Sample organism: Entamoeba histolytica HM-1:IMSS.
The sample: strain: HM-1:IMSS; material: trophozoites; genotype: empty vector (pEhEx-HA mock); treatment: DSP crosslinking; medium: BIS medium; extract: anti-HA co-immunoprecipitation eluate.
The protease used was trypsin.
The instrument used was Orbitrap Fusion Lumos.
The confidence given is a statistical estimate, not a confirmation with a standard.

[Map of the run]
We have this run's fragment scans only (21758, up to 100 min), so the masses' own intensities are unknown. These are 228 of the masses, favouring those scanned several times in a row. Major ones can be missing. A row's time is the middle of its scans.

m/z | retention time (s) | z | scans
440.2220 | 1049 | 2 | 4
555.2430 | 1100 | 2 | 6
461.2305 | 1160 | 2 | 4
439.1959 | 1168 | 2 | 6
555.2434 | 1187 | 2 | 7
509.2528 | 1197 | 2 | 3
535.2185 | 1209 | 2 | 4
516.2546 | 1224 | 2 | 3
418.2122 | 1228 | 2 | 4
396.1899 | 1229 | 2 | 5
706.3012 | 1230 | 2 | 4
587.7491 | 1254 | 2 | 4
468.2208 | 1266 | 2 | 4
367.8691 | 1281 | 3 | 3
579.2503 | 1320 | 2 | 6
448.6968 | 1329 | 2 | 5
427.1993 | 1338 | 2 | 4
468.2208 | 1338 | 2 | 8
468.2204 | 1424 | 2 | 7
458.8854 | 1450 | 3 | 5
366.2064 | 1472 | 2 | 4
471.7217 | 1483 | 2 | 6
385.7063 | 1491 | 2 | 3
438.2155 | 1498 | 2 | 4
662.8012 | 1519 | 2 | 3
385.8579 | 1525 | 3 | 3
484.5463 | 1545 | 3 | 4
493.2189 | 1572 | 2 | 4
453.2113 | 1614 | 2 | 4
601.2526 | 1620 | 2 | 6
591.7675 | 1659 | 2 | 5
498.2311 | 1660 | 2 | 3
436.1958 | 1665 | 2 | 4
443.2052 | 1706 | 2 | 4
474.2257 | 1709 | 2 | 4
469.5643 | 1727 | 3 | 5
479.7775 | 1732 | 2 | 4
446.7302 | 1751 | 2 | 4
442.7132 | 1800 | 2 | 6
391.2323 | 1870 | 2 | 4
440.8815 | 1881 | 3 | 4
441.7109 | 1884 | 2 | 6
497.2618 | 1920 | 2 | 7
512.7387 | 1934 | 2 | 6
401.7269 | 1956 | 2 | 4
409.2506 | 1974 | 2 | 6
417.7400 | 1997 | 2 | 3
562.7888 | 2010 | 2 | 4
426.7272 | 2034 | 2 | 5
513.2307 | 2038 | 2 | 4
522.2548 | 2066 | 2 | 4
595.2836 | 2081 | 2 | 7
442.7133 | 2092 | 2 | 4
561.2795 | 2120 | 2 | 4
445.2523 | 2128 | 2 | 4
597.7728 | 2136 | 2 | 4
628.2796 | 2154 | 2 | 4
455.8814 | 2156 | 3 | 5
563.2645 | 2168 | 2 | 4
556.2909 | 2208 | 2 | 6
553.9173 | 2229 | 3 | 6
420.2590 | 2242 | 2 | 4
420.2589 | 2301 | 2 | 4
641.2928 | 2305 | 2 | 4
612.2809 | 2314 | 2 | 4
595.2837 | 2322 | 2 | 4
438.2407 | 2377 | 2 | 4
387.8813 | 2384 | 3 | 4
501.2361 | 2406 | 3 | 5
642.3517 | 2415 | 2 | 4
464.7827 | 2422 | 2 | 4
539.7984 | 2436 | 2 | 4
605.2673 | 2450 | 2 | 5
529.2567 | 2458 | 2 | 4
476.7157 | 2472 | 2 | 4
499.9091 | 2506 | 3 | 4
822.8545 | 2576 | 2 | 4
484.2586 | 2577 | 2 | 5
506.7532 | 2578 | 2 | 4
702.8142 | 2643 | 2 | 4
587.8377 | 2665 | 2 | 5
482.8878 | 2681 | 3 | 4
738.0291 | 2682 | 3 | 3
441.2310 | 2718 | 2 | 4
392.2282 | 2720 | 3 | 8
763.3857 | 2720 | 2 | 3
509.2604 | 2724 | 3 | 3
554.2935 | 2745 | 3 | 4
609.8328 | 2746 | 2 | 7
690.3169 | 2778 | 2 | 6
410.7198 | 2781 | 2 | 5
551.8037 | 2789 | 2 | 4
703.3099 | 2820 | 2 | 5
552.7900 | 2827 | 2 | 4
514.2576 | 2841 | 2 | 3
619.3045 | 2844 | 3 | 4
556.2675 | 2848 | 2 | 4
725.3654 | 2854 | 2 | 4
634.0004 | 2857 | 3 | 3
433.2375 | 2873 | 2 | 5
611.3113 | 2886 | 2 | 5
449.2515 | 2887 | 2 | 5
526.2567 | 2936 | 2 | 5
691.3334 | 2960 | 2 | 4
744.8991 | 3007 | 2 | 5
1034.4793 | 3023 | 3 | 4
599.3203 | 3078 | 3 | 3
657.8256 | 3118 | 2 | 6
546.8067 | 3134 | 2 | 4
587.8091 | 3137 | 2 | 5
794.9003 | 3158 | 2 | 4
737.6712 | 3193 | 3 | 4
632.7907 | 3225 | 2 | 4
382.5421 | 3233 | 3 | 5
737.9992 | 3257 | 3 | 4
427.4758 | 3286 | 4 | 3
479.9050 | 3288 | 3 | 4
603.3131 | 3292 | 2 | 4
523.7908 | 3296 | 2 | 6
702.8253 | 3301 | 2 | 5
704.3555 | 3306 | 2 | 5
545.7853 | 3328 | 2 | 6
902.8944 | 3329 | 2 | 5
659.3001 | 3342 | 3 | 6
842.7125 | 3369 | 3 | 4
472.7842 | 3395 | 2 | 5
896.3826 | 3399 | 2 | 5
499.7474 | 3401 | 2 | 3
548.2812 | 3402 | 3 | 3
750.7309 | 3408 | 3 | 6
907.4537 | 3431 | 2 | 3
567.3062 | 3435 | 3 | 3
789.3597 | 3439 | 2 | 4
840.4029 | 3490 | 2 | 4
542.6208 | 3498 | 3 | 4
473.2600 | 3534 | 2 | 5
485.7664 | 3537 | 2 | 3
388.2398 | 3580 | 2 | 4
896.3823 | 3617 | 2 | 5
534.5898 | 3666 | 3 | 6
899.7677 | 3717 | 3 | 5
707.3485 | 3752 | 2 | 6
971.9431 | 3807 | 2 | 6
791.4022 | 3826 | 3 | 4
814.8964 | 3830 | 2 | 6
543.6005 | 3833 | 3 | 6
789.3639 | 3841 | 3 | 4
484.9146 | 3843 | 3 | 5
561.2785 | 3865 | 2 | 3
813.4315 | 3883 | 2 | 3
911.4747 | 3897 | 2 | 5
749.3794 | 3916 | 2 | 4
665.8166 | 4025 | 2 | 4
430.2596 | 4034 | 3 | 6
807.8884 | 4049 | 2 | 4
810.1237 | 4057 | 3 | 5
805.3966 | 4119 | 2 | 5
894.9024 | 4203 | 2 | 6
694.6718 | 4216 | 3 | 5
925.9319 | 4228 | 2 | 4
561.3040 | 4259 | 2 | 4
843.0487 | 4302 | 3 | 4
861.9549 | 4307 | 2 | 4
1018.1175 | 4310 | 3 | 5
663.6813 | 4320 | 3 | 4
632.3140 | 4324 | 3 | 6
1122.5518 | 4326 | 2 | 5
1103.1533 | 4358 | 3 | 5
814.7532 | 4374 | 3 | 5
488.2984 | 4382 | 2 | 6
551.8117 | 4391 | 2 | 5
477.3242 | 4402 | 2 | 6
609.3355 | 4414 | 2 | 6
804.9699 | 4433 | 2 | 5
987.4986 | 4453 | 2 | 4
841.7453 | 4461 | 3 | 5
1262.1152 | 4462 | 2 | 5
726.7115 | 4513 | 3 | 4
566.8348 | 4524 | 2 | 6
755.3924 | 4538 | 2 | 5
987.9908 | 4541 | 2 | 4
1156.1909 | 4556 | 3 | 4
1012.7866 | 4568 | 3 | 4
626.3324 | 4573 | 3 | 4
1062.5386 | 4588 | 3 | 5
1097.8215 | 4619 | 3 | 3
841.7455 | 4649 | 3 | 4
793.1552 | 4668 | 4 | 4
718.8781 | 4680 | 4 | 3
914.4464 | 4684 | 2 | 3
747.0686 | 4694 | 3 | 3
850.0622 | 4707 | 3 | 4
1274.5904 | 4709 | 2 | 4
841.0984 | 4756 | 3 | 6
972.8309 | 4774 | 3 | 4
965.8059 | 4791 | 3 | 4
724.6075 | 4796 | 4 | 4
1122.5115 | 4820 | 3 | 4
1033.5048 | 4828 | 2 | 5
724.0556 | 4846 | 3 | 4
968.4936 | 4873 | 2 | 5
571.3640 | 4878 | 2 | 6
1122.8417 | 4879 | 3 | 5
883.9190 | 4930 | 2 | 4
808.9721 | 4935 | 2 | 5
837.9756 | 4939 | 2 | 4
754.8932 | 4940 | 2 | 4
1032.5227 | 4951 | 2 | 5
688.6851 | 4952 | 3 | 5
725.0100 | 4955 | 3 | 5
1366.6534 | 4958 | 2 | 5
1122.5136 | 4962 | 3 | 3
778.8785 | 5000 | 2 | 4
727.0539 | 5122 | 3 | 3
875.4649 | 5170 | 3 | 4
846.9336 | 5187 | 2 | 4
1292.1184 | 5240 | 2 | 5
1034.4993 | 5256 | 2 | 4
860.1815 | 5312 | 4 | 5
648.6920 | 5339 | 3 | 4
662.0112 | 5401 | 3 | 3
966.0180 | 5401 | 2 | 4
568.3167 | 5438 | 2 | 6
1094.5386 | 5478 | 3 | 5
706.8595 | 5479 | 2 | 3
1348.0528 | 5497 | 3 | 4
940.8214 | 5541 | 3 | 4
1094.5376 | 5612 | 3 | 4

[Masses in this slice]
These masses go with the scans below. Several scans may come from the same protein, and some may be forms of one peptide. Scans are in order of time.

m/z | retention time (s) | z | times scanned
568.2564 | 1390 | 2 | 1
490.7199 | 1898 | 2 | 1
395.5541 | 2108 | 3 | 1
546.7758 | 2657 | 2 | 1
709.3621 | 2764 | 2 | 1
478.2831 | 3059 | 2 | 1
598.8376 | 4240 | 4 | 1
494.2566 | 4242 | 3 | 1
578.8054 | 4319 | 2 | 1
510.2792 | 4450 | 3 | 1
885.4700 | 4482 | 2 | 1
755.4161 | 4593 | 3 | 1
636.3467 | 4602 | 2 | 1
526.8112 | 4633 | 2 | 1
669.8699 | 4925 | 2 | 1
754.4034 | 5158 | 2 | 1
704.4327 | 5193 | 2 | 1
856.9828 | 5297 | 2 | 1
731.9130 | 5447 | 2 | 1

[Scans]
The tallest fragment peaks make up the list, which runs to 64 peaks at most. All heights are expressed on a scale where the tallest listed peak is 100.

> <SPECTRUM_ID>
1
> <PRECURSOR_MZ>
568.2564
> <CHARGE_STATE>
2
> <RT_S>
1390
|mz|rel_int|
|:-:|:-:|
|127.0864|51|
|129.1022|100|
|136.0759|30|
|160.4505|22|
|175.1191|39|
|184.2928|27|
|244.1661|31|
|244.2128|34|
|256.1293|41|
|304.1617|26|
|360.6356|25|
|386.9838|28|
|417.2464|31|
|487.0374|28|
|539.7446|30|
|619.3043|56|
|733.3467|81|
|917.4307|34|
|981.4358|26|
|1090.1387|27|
Sequence: GPTM[+15.9949]NSDIER - very strong
Peak labels:
mz,ion
127.09,a2
175.12,y1
256.13,b3
304.16,y2
417.25,y3
539.74,y9++
619.30,y5
733.35,y6
917.43,y8-CH4SO
981.44,y8

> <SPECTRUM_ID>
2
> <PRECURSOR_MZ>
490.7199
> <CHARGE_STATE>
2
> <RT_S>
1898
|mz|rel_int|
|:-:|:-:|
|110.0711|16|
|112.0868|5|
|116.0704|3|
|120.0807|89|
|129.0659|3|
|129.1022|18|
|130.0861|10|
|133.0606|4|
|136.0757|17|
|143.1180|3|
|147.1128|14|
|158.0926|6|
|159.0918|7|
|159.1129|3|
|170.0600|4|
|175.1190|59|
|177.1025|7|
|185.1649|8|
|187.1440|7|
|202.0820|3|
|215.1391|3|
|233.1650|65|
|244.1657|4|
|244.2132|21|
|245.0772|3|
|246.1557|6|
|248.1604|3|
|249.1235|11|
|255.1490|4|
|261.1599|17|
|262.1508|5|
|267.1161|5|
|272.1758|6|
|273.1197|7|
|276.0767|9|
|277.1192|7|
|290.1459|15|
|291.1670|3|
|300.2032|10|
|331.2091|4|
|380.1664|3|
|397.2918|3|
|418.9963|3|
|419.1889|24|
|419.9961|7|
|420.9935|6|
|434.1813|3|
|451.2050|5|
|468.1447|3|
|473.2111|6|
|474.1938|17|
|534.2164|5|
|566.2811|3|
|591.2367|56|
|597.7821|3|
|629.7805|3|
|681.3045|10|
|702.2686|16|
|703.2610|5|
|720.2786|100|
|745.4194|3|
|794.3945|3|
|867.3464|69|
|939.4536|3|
Sequence: IFEGDEDR - very strong
Peak labels:
mz,ion
112.09,immonium R-NH3
120.08,immonium F
158.09,y1-NH3
175.12,y1
233.17,a2
245.08,int DE
249.12,int FE-CO
261.16,b2
273.12,y2-NH3
277.12,int FE
290.15,y2
419.19,y3
434.18,y7++
534.22,y4
591.24,y5
702.27,y6-H2O
720.28,y6
867.35,y7
Looks chimeric with: WIDSTSSGK, 2+, precursor 490.74. Ions: y1 147.11, y3 291.17, y6 566.28, y7 681.30, y8 794.39

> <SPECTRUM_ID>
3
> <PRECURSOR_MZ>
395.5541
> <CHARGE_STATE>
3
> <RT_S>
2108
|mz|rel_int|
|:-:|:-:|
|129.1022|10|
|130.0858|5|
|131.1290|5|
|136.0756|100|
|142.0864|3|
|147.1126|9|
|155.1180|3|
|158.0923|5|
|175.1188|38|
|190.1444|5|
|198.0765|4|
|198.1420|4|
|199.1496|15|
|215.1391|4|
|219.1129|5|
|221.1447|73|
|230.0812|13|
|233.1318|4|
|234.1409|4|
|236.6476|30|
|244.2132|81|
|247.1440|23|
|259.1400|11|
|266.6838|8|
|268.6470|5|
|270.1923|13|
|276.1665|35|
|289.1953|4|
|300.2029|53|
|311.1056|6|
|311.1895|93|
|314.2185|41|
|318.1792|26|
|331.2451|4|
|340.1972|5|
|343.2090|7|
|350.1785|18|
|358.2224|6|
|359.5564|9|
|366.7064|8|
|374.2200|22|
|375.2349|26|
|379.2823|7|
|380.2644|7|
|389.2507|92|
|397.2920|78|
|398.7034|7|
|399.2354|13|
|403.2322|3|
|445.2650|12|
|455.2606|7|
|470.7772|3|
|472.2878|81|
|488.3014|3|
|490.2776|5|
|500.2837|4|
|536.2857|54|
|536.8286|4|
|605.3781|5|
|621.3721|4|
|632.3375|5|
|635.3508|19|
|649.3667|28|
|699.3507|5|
Sequence: no peptide assigned

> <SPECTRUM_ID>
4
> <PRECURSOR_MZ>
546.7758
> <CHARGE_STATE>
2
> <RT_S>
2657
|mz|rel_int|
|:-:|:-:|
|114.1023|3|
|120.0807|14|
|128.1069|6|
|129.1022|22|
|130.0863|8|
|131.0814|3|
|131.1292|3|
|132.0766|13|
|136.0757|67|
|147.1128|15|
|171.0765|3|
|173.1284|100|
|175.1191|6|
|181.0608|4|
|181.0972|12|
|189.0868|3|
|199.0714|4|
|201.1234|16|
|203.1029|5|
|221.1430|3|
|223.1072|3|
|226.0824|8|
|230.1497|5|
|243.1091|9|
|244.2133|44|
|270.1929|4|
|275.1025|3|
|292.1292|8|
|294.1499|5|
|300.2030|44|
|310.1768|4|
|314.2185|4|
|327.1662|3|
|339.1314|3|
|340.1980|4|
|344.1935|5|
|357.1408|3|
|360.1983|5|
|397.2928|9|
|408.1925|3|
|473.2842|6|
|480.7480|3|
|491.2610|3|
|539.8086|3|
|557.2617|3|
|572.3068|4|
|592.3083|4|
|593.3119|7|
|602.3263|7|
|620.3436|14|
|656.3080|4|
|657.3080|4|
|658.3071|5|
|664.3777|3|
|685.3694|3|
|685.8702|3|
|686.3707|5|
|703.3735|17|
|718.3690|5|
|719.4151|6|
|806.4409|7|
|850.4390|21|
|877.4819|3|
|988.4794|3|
Sequence: NQFTEIANR - very strong
Peak labels:
mz,ion
120.08,immonium F
175.12,y1
226.08,b2-NH3
243.11,b2
360.20,y3
473.28,y4
480.75,y8-H2O++
602.33,y5
685.37,y6-H2O
703.37,y6
850.44,y7

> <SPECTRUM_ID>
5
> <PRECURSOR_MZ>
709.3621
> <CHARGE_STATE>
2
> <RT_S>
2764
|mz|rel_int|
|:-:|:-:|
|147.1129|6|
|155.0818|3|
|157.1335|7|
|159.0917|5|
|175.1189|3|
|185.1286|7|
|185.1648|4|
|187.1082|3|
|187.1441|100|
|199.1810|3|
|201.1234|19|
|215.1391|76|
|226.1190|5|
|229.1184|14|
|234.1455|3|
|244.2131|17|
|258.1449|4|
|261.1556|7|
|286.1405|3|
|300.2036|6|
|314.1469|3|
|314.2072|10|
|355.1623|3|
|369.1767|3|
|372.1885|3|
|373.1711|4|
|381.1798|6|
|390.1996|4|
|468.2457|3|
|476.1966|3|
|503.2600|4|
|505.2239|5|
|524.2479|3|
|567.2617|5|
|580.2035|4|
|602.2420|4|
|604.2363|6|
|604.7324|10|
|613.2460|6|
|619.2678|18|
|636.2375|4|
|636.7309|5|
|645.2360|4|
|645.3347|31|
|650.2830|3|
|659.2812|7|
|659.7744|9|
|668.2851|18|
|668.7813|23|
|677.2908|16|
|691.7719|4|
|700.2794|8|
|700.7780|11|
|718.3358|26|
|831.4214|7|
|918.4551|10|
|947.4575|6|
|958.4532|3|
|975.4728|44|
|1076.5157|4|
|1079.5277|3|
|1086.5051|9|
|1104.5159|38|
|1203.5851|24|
Sequence: TLVEGSIVNDENK - very strong
Peak labels:
mz,ion
147.11,y1
187.14,a2
201.12,int SI
215.14,b2
229.12,int VE
258.14,int GSI
261.16,y2
286.14,int VEG
314.21,b3
372.19,y3-H2O
373.17,y3-NH3
390.20,y3
505.22,y4
602.24,y5-NH3
619.27,y5
718.34,y6
831.42,y7
918.46,y8
958.45,y9-NH3
975.47,y9
1086.51,y10-H2O
1104.52,y10
1203.59,y11

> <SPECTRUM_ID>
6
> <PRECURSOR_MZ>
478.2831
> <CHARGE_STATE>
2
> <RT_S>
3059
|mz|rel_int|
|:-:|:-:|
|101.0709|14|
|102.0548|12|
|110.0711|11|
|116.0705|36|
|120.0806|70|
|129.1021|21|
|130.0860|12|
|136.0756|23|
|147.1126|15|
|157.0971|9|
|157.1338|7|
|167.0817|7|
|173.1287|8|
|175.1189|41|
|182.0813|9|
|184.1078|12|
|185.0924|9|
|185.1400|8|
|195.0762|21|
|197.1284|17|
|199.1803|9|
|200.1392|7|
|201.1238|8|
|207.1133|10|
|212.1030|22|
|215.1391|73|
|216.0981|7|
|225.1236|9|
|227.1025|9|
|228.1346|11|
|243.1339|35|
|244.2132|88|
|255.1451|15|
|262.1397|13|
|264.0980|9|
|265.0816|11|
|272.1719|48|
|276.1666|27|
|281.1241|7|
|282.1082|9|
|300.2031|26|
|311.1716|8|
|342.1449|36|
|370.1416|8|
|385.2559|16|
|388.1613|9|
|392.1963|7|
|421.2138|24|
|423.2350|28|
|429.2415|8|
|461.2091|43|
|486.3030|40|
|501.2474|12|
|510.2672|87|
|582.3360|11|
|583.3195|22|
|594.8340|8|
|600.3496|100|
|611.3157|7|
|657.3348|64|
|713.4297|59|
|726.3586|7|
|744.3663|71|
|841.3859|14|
Sequence: ELINTIPR - very strong
Peak labels:
mz,ion
102.05,a1
175.12,y1
215.14,a2
225.12,b2-H2O
243.13,b2
255.15,y2-NH3
272.17,y2
385.26,y3
486.30,y4
582.34,y5-H2O
583.32,y5-NH3
600.35,y5
713.43,y6
Looks chimeric with: NPSFSFTR, 2+, precursor 478.24. Ions: b2 212.10, y2 276.17, y3 423.24, y4 510.27, y5 657.33, y6 744.37

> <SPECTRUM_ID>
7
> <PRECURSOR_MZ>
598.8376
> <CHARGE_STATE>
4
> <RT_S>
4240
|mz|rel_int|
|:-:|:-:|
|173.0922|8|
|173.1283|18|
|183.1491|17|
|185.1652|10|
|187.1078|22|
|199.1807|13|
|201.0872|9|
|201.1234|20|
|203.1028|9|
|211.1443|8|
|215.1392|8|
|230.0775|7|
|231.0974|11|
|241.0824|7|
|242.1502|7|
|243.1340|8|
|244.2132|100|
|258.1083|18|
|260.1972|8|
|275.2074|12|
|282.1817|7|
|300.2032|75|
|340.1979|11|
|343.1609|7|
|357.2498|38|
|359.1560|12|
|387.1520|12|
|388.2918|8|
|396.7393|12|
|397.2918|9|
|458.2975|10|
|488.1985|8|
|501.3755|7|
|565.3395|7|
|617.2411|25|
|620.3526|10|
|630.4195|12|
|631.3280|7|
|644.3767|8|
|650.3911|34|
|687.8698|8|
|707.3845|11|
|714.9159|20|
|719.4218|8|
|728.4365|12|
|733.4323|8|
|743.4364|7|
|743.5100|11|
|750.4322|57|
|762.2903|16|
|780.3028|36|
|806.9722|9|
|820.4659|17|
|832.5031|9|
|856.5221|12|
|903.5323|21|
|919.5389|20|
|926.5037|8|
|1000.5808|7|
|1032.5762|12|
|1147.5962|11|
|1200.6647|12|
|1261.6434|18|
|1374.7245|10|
Sequence: VSLLQHQIVLNDEC[+57.0215]LELLKK - very strong
Peak labels:
mz,ion
187.11,b2
275.21,y2
282.18,b3-H2O
343.16,int LND
388.29,y3
501.38,y4
630.42,y5
631.33,y10++
687.87,y11++
743.51,y6
903.53,y7
919.54,b8
926.50,y15++
1032.58,y8
1147.60,y9
1261.64,y10
1374.72,y11

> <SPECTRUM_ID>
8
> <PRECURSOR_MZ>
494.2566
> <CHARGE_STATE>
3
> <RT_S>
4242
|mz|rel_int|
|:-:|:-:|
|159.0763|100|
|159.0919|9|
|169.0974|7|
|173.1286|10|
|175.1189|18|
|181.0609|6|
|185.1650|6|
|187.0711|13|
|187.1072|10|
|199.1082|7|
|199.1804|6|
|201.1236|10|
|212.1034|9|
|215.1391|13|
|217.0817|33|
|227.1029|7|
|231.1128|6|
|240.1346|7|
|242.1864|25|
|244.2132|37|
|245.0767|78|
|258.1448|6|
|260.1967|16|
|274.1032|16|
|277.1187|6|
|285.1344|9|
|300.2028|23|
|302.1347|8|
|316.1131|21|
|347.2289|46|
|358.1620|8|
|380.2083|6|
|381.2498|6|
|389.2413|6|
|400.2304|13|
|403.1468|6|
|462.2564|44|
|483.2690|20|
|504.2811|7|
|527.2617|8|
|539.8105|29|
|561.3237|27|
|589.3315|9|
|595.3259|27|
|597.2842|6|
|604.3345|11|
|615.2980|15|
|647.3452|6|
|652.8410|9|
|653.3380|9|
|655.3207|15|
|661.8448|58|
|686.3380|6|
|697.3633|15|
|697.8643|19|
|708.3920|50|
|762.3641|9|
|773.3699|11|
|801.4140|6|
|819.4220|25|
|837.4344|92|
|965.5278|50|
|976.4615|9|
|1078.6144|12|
Sequence: SADELKEFVDSIK - very strong
Peak labels:
mz,ion
159.08,b2
173.13,int SI-CO
187.07,int AD
201.12,int SI
217.08,int DE-CO
240.13,int KE-H2O
242.19,y2-H2O
245.08,int DE
258.14,int KE
260.20,y2
274.10,b3
277.12,int EF
302.13,int VDS
316.11,int ADE
347.23,y3
358.16,int DEL
403.15,b4
462.26,y4
483.27,y8++
504.28,int KEFV
539.81,y9++
561.32,y5
595.33,y10-H2O++
604.33,y10++
652.84,y11-H2O++
653.34,y11-NH3++
661.84,y11++
697.36,y12++
697.86,y12++ M+1
708.39,y6
773.37,b7
819.42,y7-H2O
837.43,y7
965.53,y8
1078.61,y9

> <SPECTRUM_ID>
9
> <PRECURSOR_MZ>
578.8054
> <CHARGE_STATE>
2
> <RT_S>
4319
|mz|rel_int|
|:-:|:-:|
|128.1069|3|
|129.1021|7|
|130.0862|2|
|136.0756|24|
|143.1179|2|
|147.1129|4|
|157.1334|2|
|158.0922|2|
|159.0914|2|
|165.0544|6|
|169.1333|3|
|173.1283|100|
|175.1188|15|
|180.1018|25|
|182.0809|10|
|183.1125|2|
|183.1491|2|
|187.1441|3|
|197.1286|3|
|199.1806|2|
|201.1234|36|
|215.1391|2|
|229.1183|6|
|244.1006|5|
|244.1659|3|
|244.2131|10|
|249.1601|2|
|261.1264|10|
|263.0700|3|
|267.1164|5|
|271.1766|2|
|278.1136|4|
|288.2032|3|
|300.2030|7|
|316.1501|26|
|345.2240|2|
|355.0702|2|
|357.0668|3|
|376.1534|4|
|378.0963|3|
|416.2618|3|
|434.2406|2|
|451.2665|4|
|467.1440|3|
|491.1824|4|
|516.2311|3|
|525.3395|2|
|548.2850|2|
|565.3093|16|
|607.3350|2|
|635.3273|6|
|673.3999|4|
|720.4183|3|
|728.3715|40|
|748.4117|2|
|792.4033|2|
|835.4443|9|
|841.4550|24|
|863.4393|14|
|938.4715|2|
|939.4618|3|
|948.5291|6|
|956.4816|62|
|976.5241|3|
Sequence: SLDLYNYLR - very strong
Peak labels:
mz,ion
136.08,immonium Y
158.09,y1-NH3
173.13,a2
175.12,y1
183.11,b2-H2O
201.12,b2
229.12,int LD
271.18,y2-NH3
278.11,int YN
288.20,y2
316.15,b3
434.24,y3-NH3
451.27,y3
548.29,y4-NH3
565.31,y4
728.37,y5
841.46,y6
938.47,y7-H2O
939.46,y7-NH3
956.48,y7

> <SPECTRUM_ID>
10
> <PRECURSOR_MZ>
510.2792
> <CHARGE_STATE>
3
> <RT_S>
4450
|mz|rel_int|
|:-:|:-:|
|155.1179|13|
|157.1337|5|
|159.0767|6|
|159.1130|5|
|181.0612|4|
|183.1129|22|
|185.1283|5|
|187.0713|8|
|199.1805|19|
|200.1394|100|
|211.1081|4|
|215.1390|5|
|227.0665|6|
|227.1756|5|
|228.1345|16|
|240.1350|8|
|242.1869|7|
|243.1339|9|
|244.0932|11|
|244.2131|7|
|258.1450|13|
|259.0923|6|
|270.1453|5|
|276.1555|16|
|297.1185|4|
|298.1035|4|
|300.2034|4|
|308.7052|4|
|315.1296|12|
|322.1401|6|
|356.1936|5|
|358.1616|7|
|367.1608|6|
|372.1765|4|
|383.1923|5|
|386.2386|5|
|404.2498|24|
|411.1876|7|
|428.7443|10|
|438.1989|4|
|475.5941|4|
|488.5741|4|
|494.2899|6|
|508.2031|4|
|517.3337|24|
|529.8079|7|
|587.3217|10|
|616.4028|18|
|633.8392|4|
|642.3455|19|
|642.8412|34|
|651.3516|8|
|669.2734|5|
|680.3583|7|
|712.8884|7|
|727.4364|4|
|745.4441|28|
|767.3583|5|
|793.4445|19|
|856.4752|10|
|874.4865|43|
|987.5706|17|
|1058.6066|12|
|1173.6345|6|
Sequence: NLQDALEEVIKEK - very strong
Peak labels:
mz,ion
157.13,int AL-CO
159.08,int DA-CO
185.13,int AL
187.07,int DA
200.14,a2
211.11,b2-NH3
215.14,int LE-CO
228.13,b2
242.19,int IK
243.13,int LE
244.09,int QD
258.15,y2-H2O
259.09,int EE
276.16,y2
308.71,y5++
315.13,int QDA
356.19,b3
358.16,int EEV
372.18,int LEE
386.24,y3-H2O
404.25,y3
428.74,y7-H2O++
494.29,y8++
517.33,y4
529.81,y9++
587.32,y10++
616.40,y5
642.35,y11-H2O++
642.84,y11-NH3++
651.35,y11++
727.44,y6-H2O
745.44,y6
767.36,b7-NH3
856.48,y7-H2O
874.49,y7
987.57,y8
1058.61,y9
1173.63,y10

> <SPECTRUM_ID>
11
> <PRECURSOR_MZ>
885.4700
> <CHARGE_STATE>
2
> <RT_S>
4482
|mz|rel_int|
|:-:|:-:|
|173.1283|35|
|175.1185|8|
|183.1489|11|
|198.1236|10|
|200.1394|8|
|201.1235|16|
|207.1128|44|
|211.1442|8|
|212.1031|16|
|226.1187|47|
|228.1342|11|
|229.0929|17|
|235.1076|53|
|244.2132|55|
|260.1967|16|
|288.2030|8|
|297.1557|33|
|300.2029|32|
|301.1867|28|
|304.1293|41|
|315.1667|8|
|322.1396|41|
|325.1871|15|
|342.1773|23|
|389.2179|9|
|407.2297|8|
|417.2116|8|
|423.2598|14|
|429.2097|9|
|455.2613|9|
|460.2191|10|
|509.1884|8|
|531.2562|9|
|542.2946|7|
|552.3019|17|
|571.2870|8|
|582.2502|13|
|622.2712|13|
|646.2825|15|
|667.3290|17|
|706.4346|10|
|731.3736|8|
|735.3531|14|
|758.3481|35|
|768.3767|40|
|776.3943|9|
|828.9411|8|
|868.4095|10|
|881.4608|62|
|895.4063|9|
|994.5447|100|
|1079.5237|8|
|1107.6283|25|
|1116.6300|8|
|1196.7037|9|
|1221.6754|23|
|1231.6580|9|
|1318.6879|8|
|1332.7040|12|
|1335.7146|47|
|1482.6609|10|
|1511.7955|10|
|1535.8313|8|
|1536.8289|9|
Sequence: YASINNIILTDEYIK - very strong
Peak labels:
mz,ion
200.14,int IN-CO
207.11,a2
228.13,int IN
229.09,int NN
235.11,b2
260.20,y2
297.16,int SIN-H2O
304.13,b3-H2O
315.17,int SIN
322.14,b3
342.18,int INN
417.21,b4-H2O
423.26,y3
429.21,int SINN
455.26,int INNI
509.19,int TDEY
531.26,b5-H2O
552.30,y4
646.28,b6-NH3
667.33,y5
768.38,y6
776.39,b7
881.46,y7
994.54,y8
1107.63,y9
1221.68,y10
1318.69,y11-NH3
1335.71,y11
1535.83,y13
1536.83,y13 M+1
Looks chimeric with: LSPQAYAIDVLNQC[+57.0215]ALHPEAC[+57.0215]PGK, 3+, precursor 884.77. Ions: b2 201.12, y3 301.19, b7 731.37, y7 758.35, y8 895.41, y10 1079.52

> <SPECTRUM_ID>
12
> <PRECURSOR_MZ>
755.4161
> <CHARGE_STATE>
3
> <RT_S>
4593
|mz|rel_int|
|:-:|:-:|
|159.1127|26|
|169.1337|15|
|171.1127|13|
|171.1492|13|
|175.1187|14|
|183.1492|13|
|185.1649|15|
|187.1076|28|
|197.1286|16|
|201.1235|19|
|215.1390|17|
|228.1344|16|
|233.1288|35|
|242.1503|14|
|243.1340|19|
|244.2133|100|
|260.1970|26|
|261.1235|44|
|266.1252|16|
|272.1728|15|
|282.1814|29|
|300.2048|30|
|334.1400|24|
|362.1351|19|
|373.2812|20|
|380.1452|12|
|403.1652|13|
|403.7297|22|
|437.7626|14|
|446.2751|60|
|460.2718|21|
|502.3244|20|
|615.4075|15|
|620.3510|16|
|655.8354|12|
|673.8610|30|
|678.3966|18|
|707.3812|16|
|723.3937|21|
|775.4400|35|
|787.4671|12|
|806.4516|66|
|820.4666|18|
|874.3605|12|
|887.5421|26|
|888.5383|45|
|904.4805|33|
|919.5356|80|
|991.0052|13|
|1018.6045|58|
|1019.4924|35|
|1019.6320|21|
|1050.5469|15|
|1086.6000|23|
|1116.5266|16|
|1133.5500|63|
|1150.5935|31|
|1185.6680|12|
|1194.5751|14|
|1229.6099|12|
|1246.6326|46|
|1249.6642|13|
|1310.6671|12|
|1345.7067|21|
Compared with scan 7, this peptide measures about 128.09 Da lighter. The peaks in common include scan 7's b2 and b8. Moved by the same mass: scan 7's y3 to 260.20 (y2 here), y4 to 373.28 (y3 here), y5 to 502.32 (y4 here), y6 to 615.41 (y5 here), y7 to 775.44 (y6 here).
Sequence: VSLLQHQIVLNDEC[+57.0215]LELLK - very strong
Peak labels:
mz,ion
159.11,a2
187.11,b2
201.12,int SL
215.14,int LE-CO
228.13,int LN
242.15,int LQ
243.13,int LE
260.20,y2
266.13,int QH
282.18,b3-H2O
373.28,y3
403.17,int EC[+57.0215]L
403.73,b7++
460.27,b8++
502.32,y4
615.41,y5
678.40,b6
775.44,y6
806.45,b7
904.48,y7
919.54,b8
1018.60,b9
1116.53,y9-NH3
1133.55,y9
1229.61,y10-NH3
1246.63,y10
1345.71,y11

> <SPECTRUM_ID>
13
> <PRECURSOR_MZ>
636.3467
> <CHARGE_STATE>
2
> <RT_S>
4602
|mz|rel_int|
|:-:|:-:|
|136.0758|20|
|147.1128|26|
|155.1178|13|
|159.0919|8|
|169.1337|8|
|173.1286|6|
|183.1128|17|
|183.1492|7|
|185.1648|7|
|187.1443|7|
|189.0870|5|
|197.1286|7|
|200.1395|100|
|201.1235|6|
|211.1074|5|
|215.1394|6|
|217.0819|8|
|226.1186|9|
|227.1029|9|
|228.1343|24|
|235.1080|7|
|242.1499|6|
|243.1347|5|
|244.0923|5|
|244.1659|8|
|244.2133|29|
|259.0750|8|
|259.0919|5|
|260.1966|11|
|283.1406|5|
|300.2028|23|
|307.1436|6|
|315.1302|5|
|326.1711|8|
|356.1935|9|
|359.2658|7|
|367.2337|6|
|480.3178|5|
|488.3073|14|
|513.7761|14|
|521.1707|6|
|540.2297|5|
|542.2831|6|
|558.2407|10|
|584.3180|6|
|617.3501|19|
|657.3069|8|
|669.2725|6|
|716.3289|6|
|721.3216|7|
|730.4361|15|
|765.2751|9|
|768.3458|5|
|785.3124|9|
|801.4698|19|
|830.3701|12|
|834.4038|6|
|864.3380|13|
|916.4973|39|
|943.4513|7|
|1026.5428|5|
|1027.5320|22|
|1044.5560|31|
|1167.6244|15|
Against scan 10, this peptide measures about 257.14 Da lighter. The peaks in common include scan 10's b2 and b3. Moved by the same mass: that scan's y3 to 147.11 (y1 here), y4 to 260.20 (y2 here), y5 to 359.27 (y3 here), y6 to 488.31 (y4 here), y7 to 617.35 (y5 here).
Sequence: NLQDALEEVIK - very strong
Peak labels:
mz,ion
147.11,y1
200.14,a2
211.11,b2-NH3
215.14,int LE-CO
228.13,b2
242.15,int LQ
243.13,int LE
244.09,int QD
259.09,int EE
260.20,y2
315.13,int QDA
356.19,b3
359.27,y3
488.31,y4
513.78,y9-H2O++
617.35,y5
730.44,y6
801.47,y7
916.50,y8
1026.54,y9-H2O
1027.53,y9-NH3
1044.56,y9

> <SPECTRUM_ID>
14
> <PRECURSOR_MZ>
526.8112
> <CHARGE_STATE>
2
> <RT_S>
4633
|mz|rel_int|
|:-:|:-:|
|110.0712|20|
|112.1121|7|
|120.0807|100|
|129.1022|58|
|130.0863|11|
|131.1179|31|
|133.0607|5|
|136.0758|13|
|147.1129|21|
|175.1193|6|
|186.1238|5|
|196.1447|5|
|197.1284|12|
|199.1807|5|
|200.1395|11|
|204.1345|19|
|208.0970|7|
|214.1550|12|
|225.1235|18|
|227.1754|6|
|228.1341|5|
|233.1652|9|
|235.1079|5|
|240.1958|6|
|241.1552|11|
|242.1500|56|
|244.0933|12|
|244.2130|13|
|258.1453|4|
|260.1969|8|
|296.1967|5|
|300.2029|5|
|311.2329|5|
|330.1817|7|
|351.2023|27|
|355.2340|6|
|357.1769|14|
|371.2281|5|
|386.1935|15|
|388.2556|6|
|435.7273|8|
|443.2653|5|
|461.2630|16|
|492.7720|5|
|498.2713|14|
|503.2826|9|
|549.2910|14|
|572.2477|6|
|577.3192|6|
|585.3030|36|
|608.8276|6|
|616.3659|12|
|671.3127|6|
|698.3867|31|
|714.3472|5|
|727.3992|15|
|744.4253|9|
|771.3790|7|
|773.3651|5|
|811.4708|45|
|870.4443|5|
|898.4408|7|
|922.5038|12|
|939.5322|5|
Sequence: IQIISFFGK - very strong
Peak labels:
mz,ion
120.08,immonium F
129.10,y1-H2O
130.09,y1-NH3
147.11,y1
186.12,y2-H2O
199.18,int II-CO
204.13,y2
214.16,a2
225.12,b2-NH3
227.18,int II
235.11,int SF
242.15,b2
351.20,y3
355.23,b3
461.26,y8-H2O++
498.27,y4
585.30,y5
698.39,y6
811.47,y7
922.50,y8-NH3
939.53,y8

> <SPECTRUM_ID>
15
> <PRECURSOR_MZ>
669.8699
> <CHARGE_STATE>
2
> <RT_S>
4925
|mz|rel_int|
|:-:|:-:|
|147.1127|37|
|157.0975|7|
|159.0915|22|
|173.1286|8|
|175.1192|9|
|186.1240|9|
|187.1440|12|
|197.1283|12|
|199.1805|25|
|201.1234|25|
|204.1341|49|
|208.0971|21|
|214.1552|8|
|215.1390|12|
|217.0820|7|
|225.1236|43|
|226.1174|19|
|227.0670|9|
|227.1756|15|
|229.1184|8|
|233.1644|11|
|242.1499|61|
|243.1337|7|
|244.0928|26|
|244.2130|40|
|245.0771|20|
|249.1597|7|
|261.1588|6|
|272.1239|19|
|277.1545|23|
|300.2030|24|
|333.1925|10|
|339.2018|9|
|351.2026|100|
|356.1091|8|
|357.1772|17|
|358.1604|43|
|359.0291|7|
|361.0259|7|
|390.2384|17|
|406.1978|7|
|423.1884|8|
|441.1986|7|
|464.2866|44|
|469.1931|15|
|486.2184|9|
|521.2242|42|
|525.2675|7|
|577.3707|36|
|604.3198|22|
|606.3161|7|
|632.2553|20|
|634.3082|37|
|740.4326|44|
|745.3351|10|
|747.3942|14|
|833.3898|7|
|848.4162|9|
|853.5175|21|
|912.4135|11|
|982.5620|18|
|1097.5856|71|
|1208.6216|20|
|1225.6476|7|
Sequence: LQDELYLIFGK - very strong
Peak labels:
mz,ion
147.11,y1
186.12,y2-H2O
199.18,int LI-CO
204.13,y2
214.16,a2
215.14,int EL-CO
217.08,int DE-CO
225.12,b2-NH3
227.07,int DE-H2O
227.18,int LI
233.16,int IF-CO
242.15,b2
243.13,int EL
244.09,int QD
245.08,int DE
249.16,int LY-CO
261.16,int IF
277.15,int LY
333.19,y3-H2O
351.20,y3
357.18,b3
358.16,int DEL
390.24,int LYL
406.20,int ELY
464.29,y4
469.19,b4-NH3
486.22,b4
521.22,int DELY
577.37,y5
604.32,y10-H2O++
740.43,y6
745.34,b6-NH3
853.52,y7
982.56,y8
1097.59,y9
1208.62,y10-NH3
1225.65,y10

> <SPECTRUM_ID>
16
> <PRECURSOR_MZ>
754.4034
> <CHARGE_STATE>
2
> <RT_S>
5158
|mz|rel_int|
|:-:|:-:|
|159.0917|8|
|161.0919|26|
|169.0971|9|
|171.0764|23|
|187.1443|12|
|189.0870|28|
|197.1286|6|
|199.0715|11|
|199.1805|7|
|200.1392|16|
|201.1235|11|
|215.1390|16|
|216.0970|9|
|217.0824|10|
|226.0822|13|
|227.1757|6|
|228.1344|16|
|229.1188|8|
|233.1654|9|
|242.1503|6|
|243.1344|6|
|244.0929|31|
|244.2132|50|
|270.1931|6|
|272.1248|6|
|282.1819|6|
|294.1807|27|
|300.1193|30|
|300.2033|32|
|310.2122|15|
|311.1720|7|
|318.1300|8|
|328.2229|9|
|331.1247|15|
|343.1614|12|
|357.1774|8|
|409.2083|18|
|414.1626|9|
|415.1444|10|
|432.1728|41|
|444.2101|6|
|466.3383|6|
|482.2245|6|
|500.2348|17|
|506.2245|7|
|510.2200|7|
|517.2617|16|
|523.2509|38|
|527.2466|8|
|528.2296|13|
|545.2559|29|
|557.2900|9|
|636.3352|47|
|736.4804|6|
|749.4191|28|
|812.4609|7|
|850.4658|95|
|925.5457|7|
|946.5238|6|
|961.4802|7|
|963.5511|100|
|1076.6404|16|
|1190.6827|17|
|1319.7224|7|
Sequence: TSENIITILNDFK - very strong
Peak labels:
mz,ion
161.09,a2
171.08,b2-H2O
187.14,int IT-CO
189.09,b2
197.13,int IT-H2O
199.07,int SE-H2O
199.18,int II-CO
200.14,int NI-CO
215.14,int IT
216.10,int EN-CO
217.08,int SE
226.08,int EN-H2O
227.18,int II
228.13,int NI
244.09,int EN
294.18,y2
300.12,b3-H2O
310.21,int IIT-H2O
318.13,b3
328.22,int IIT
331.12,int SEN
343.16,int LND
357.18,int ENI
409.21,y3
414.16,b4-H2O
415.14,b4-NH3
432.17,b4
444.21,int SENI
506.22,y4-NH3
517.26,a5
523.25,y4
527.25,b5-H2O
528.23,b5-NH3
545.26,b5
636.34,y5
749.42,y6
850.47,y7
946.52,y8-NH3
963.55,y8
1076.64,y9
1190.68,y10
1319.72,y11

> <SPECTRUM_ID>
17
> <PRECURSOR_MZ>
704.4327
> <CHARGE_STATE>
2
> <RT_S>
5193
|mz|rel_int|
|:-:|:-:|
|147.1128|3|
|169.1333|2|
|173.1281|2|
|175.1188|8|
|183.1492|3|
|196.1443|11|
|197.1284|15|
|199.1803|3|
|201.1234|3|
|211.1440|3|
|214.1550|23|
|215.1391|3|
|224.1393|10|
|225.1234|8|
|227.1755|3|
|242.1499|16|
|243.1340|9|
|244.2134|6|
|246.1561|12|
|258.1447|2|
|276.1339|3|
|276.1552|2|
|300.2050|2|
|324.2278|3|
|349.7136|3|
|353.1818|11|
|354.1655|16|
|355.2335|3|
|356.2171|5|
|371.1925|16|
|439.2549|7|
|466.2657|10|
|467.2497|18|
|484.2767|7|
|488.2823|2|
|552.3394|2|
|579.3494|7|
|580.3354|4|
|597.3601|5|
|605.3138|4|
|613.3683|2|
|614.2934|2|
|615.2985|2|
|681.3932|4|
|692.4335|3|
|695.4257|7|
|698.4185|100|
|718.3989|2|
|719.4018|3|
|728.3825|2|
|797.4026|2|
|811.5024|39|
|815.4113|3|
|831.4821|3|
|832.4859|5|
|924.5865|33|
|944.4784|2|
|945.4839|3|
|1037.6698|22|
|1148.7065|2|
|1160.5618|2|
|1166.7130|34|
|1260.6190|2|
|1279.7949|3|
Sequence: QLELLIPIIEAR - very strong
Peak labels:
mz,ion
175.12,y1
183.15,int IP-CO
199.18,int LL-CO
211.14,int IP
214.16,a2
215.14,int LE-CO
224.14,b2-H2O
225.12,b2-NH3
227.18,int LL
242.15,b2
243.13,int LE
246.16,y2
324.23,int LIP
349.71,y6++
353.18,b3-H2O
354.17,b3-NH3
356.22,int LEL
371.19,b3
466.27,b4-H2O
467.25,b4-NH3
484.28,b4
488.28,y4
579.35,b5-H2O
580.34,b5-NH3
597.36,b5
681.39,y6-NH3
692.43,b6-H2O
695.43,prec-H2O++
698.42,y6
811.50,y7
924.59,y8
1037.67,y9
1148.71,y10-H2O
1166.71,y10
1279.79,y11

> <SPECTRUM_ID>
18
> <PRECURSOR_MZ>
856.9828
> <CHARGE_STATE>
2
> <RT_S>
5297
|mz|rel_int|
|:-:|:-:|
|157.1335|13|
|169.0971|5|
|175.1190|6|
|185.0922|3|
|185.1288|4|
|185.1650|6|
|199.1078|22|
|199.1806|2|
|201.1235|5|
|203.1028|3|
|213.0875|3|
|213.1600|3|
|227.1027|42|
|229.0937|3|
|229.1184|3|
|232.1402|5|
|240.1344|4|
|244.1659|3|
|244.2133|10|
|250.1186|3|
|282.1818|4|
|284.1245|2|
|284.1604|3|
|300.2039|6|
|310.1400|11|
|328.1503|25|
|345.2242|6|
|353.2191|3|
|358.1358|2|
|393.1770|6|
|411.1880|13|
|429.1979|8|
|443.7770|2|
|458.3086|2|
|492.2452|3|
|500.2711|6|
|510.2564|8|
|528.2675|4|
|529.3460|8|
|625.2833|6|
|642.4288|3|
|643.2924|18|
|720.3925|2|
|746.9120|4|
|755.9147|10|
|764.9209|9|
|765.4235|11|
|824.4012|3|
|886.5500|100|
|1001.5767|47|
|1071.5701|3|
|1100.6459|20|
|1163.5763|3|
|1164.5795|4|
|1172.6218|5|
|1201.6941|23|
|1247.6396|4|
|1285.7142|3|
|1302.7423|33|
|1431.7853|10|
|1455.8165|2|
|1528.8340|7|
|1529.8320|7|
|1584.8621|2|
Sequence: ALPETTVDPFIALLGR - very strong
Peak labels:
mz,ion
157.13,a2
175.12,y1
185.09,int DP-CO
185.13,b2
199.11,int PE-CO
201.12,int TV
203.10,int TT
213.09,int DP
227.10,int PE
232.14,y2
282.18,b3
310.14,int PET-H2O
328.15,int PET
345.22,y3
429.20,int PETT
443.78,y8++
458.31,y4
528.27,int PETTV
529.35,y5
642.43,y6
643.29,int PETTVD
755.91,y14-H2O++
764.92,y14++
765.42,y14++ M+1
886.55,y8
1001.58,y9
1100.65,y10
1201.69,y11
1285.71,y12-NH3
1302.74,y12
1431.79,y13
1528.83,y14
1529.83,y14 M+1

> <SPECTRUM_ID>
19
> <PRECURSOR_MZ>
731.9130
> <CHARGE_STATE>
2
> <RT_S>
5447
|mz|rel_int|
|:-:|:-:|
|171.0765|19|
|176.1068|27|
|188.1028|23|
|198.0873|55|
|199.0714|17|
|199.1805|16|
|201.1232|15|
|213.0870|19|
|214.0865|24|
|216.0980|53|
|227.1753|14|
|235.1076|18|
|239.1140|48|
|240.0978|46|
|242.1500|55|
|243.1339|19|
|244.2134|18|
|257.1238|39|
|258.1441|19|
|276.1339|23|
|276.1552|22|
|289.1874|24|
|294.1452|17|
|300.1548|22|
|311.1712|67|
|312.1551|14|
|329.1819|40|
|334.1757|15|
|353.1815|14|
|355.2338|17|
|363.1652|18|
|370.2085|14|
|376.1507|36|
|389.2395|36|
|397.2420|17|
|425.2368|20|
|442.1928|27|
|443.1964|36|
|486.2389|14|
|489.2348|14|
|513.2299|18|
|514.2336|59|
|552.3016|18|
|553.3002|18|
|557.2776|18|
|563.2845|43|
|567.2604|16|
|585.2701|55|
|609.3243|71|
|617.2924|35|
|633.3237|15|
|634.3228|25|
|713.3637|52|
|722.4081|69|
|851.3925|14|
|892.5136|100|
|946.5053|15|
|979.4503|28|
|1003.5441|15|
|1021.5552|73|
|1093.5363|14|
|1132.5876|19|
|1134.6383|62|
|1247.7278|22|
Sequence: QSILEGIIGYLEK - very strong
Peak labels:
mz,ion
188.10,a2
198.09,b2-H2O
199.07,b2-NH3
199.18,int IL-CO
201.12,int SI
216.10,b2
227.18,int IL
243.13,int LE
258.14,y2-H2O
276.16,y2
300.15,int LEG
311.17,b3-H2O
312.16,b3-NH3
329.18,b3
334.18,int IGY
389.24,y3
425.24,b4-NH3
552.30,y4
553.30,b5-H2O
609.32,y5
722.41,y6
892.51,y8
1003.54,y9-H2O
1021.56,y9
1134.64,y10
1247.73,y11

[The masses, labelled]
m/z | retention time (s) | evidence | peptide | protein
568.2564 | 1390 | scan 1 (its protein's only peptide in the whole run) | GPTM[+15.9949]NSDIER | Heat shock protein STI1, putative (C4M579) (rests on one peptide)
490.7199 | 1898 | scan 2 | IFEGDEDR | Uncharacterized protein (C4M0H4)
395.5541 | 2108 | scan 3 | unknown | -
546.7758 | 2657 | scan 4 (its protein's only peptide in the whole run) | NQFTEIANR | FAM91 N-terminal domain-containing protein (B1N485) (rests on one peptide)
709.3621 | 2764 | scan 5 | TLVEGSIVNDENK | Uncharacterized protein (C4LXH3)
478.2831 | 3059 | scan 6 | ELINTIPR | Uncharacterized protein (C4LXH3)
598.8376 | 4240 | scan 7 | VSLLQHQIVLNDEC[+57.0215]LELLKK | Uncharacterized protein (C4LXH3)
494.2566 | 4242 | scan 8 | SADELKEFVDSIK | Uncharacterized protein (C4LXH3)
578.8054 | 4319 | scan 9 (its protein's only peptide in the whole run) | SLDLYNYLR | BAR/SH3 domain containing protein (C4M128) (rests on one peptide)
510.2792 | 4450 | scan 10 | NLQDALEEVIKEK | Uncharacterized protein (C4M0H4)
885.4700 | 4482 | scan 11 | YASINNIILTDEYIK | Uncharacterized protein (C4M0H4)
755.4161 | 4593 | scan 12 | VSLLQHQIVLNDEC[+57.0215]LELLK | Uncharacterized protein (C4LXH3)
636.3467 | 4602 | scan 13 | NLQDALEEVIK | Uncharacterized protein (C4M0H4)
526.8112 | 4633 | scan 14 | IQIISFFGK | Uncharacterized protein (C4M0H4)
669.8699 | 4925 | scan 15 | LQDELYLIFGK | Uncharacterized protein (C4M0H4)
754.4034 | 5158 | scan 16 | TSENIITILNDFK | Uncharacterized protein (C4M0H4)
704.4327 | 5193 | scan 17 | QLELLIPIIEAR | Uncharacterized protein (C4LXH3)
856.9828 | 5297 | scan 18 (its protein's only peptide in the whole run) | ALPETTVDPFIALLGR | Symplekin C-terminal domain-containing protein (C4MA85) (rests on one peptide)
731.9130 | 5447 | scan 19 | QSILEGIIGYLEK | Uncharacterized protein (C4M0H4)

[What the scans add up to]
- Scans 2, 10, 11, 13, 14, 15, 16 and 19: 8 peptides of Uncharacterized protein (EHI_007010, C4M0H4). These scans cover residues 185-193, 374-386, 441-453, 630-640, 706-720 and 899-919 of its 1235 residues.
- Scans 5, 6, 7, 8, 12 and 17: 6 peptides of Uncharacterized protein (EHI_131050, C4LXH3). These scans cover residues 30-37, 221-233, 308-327, 419-430 and 440-452 of its 452 residues.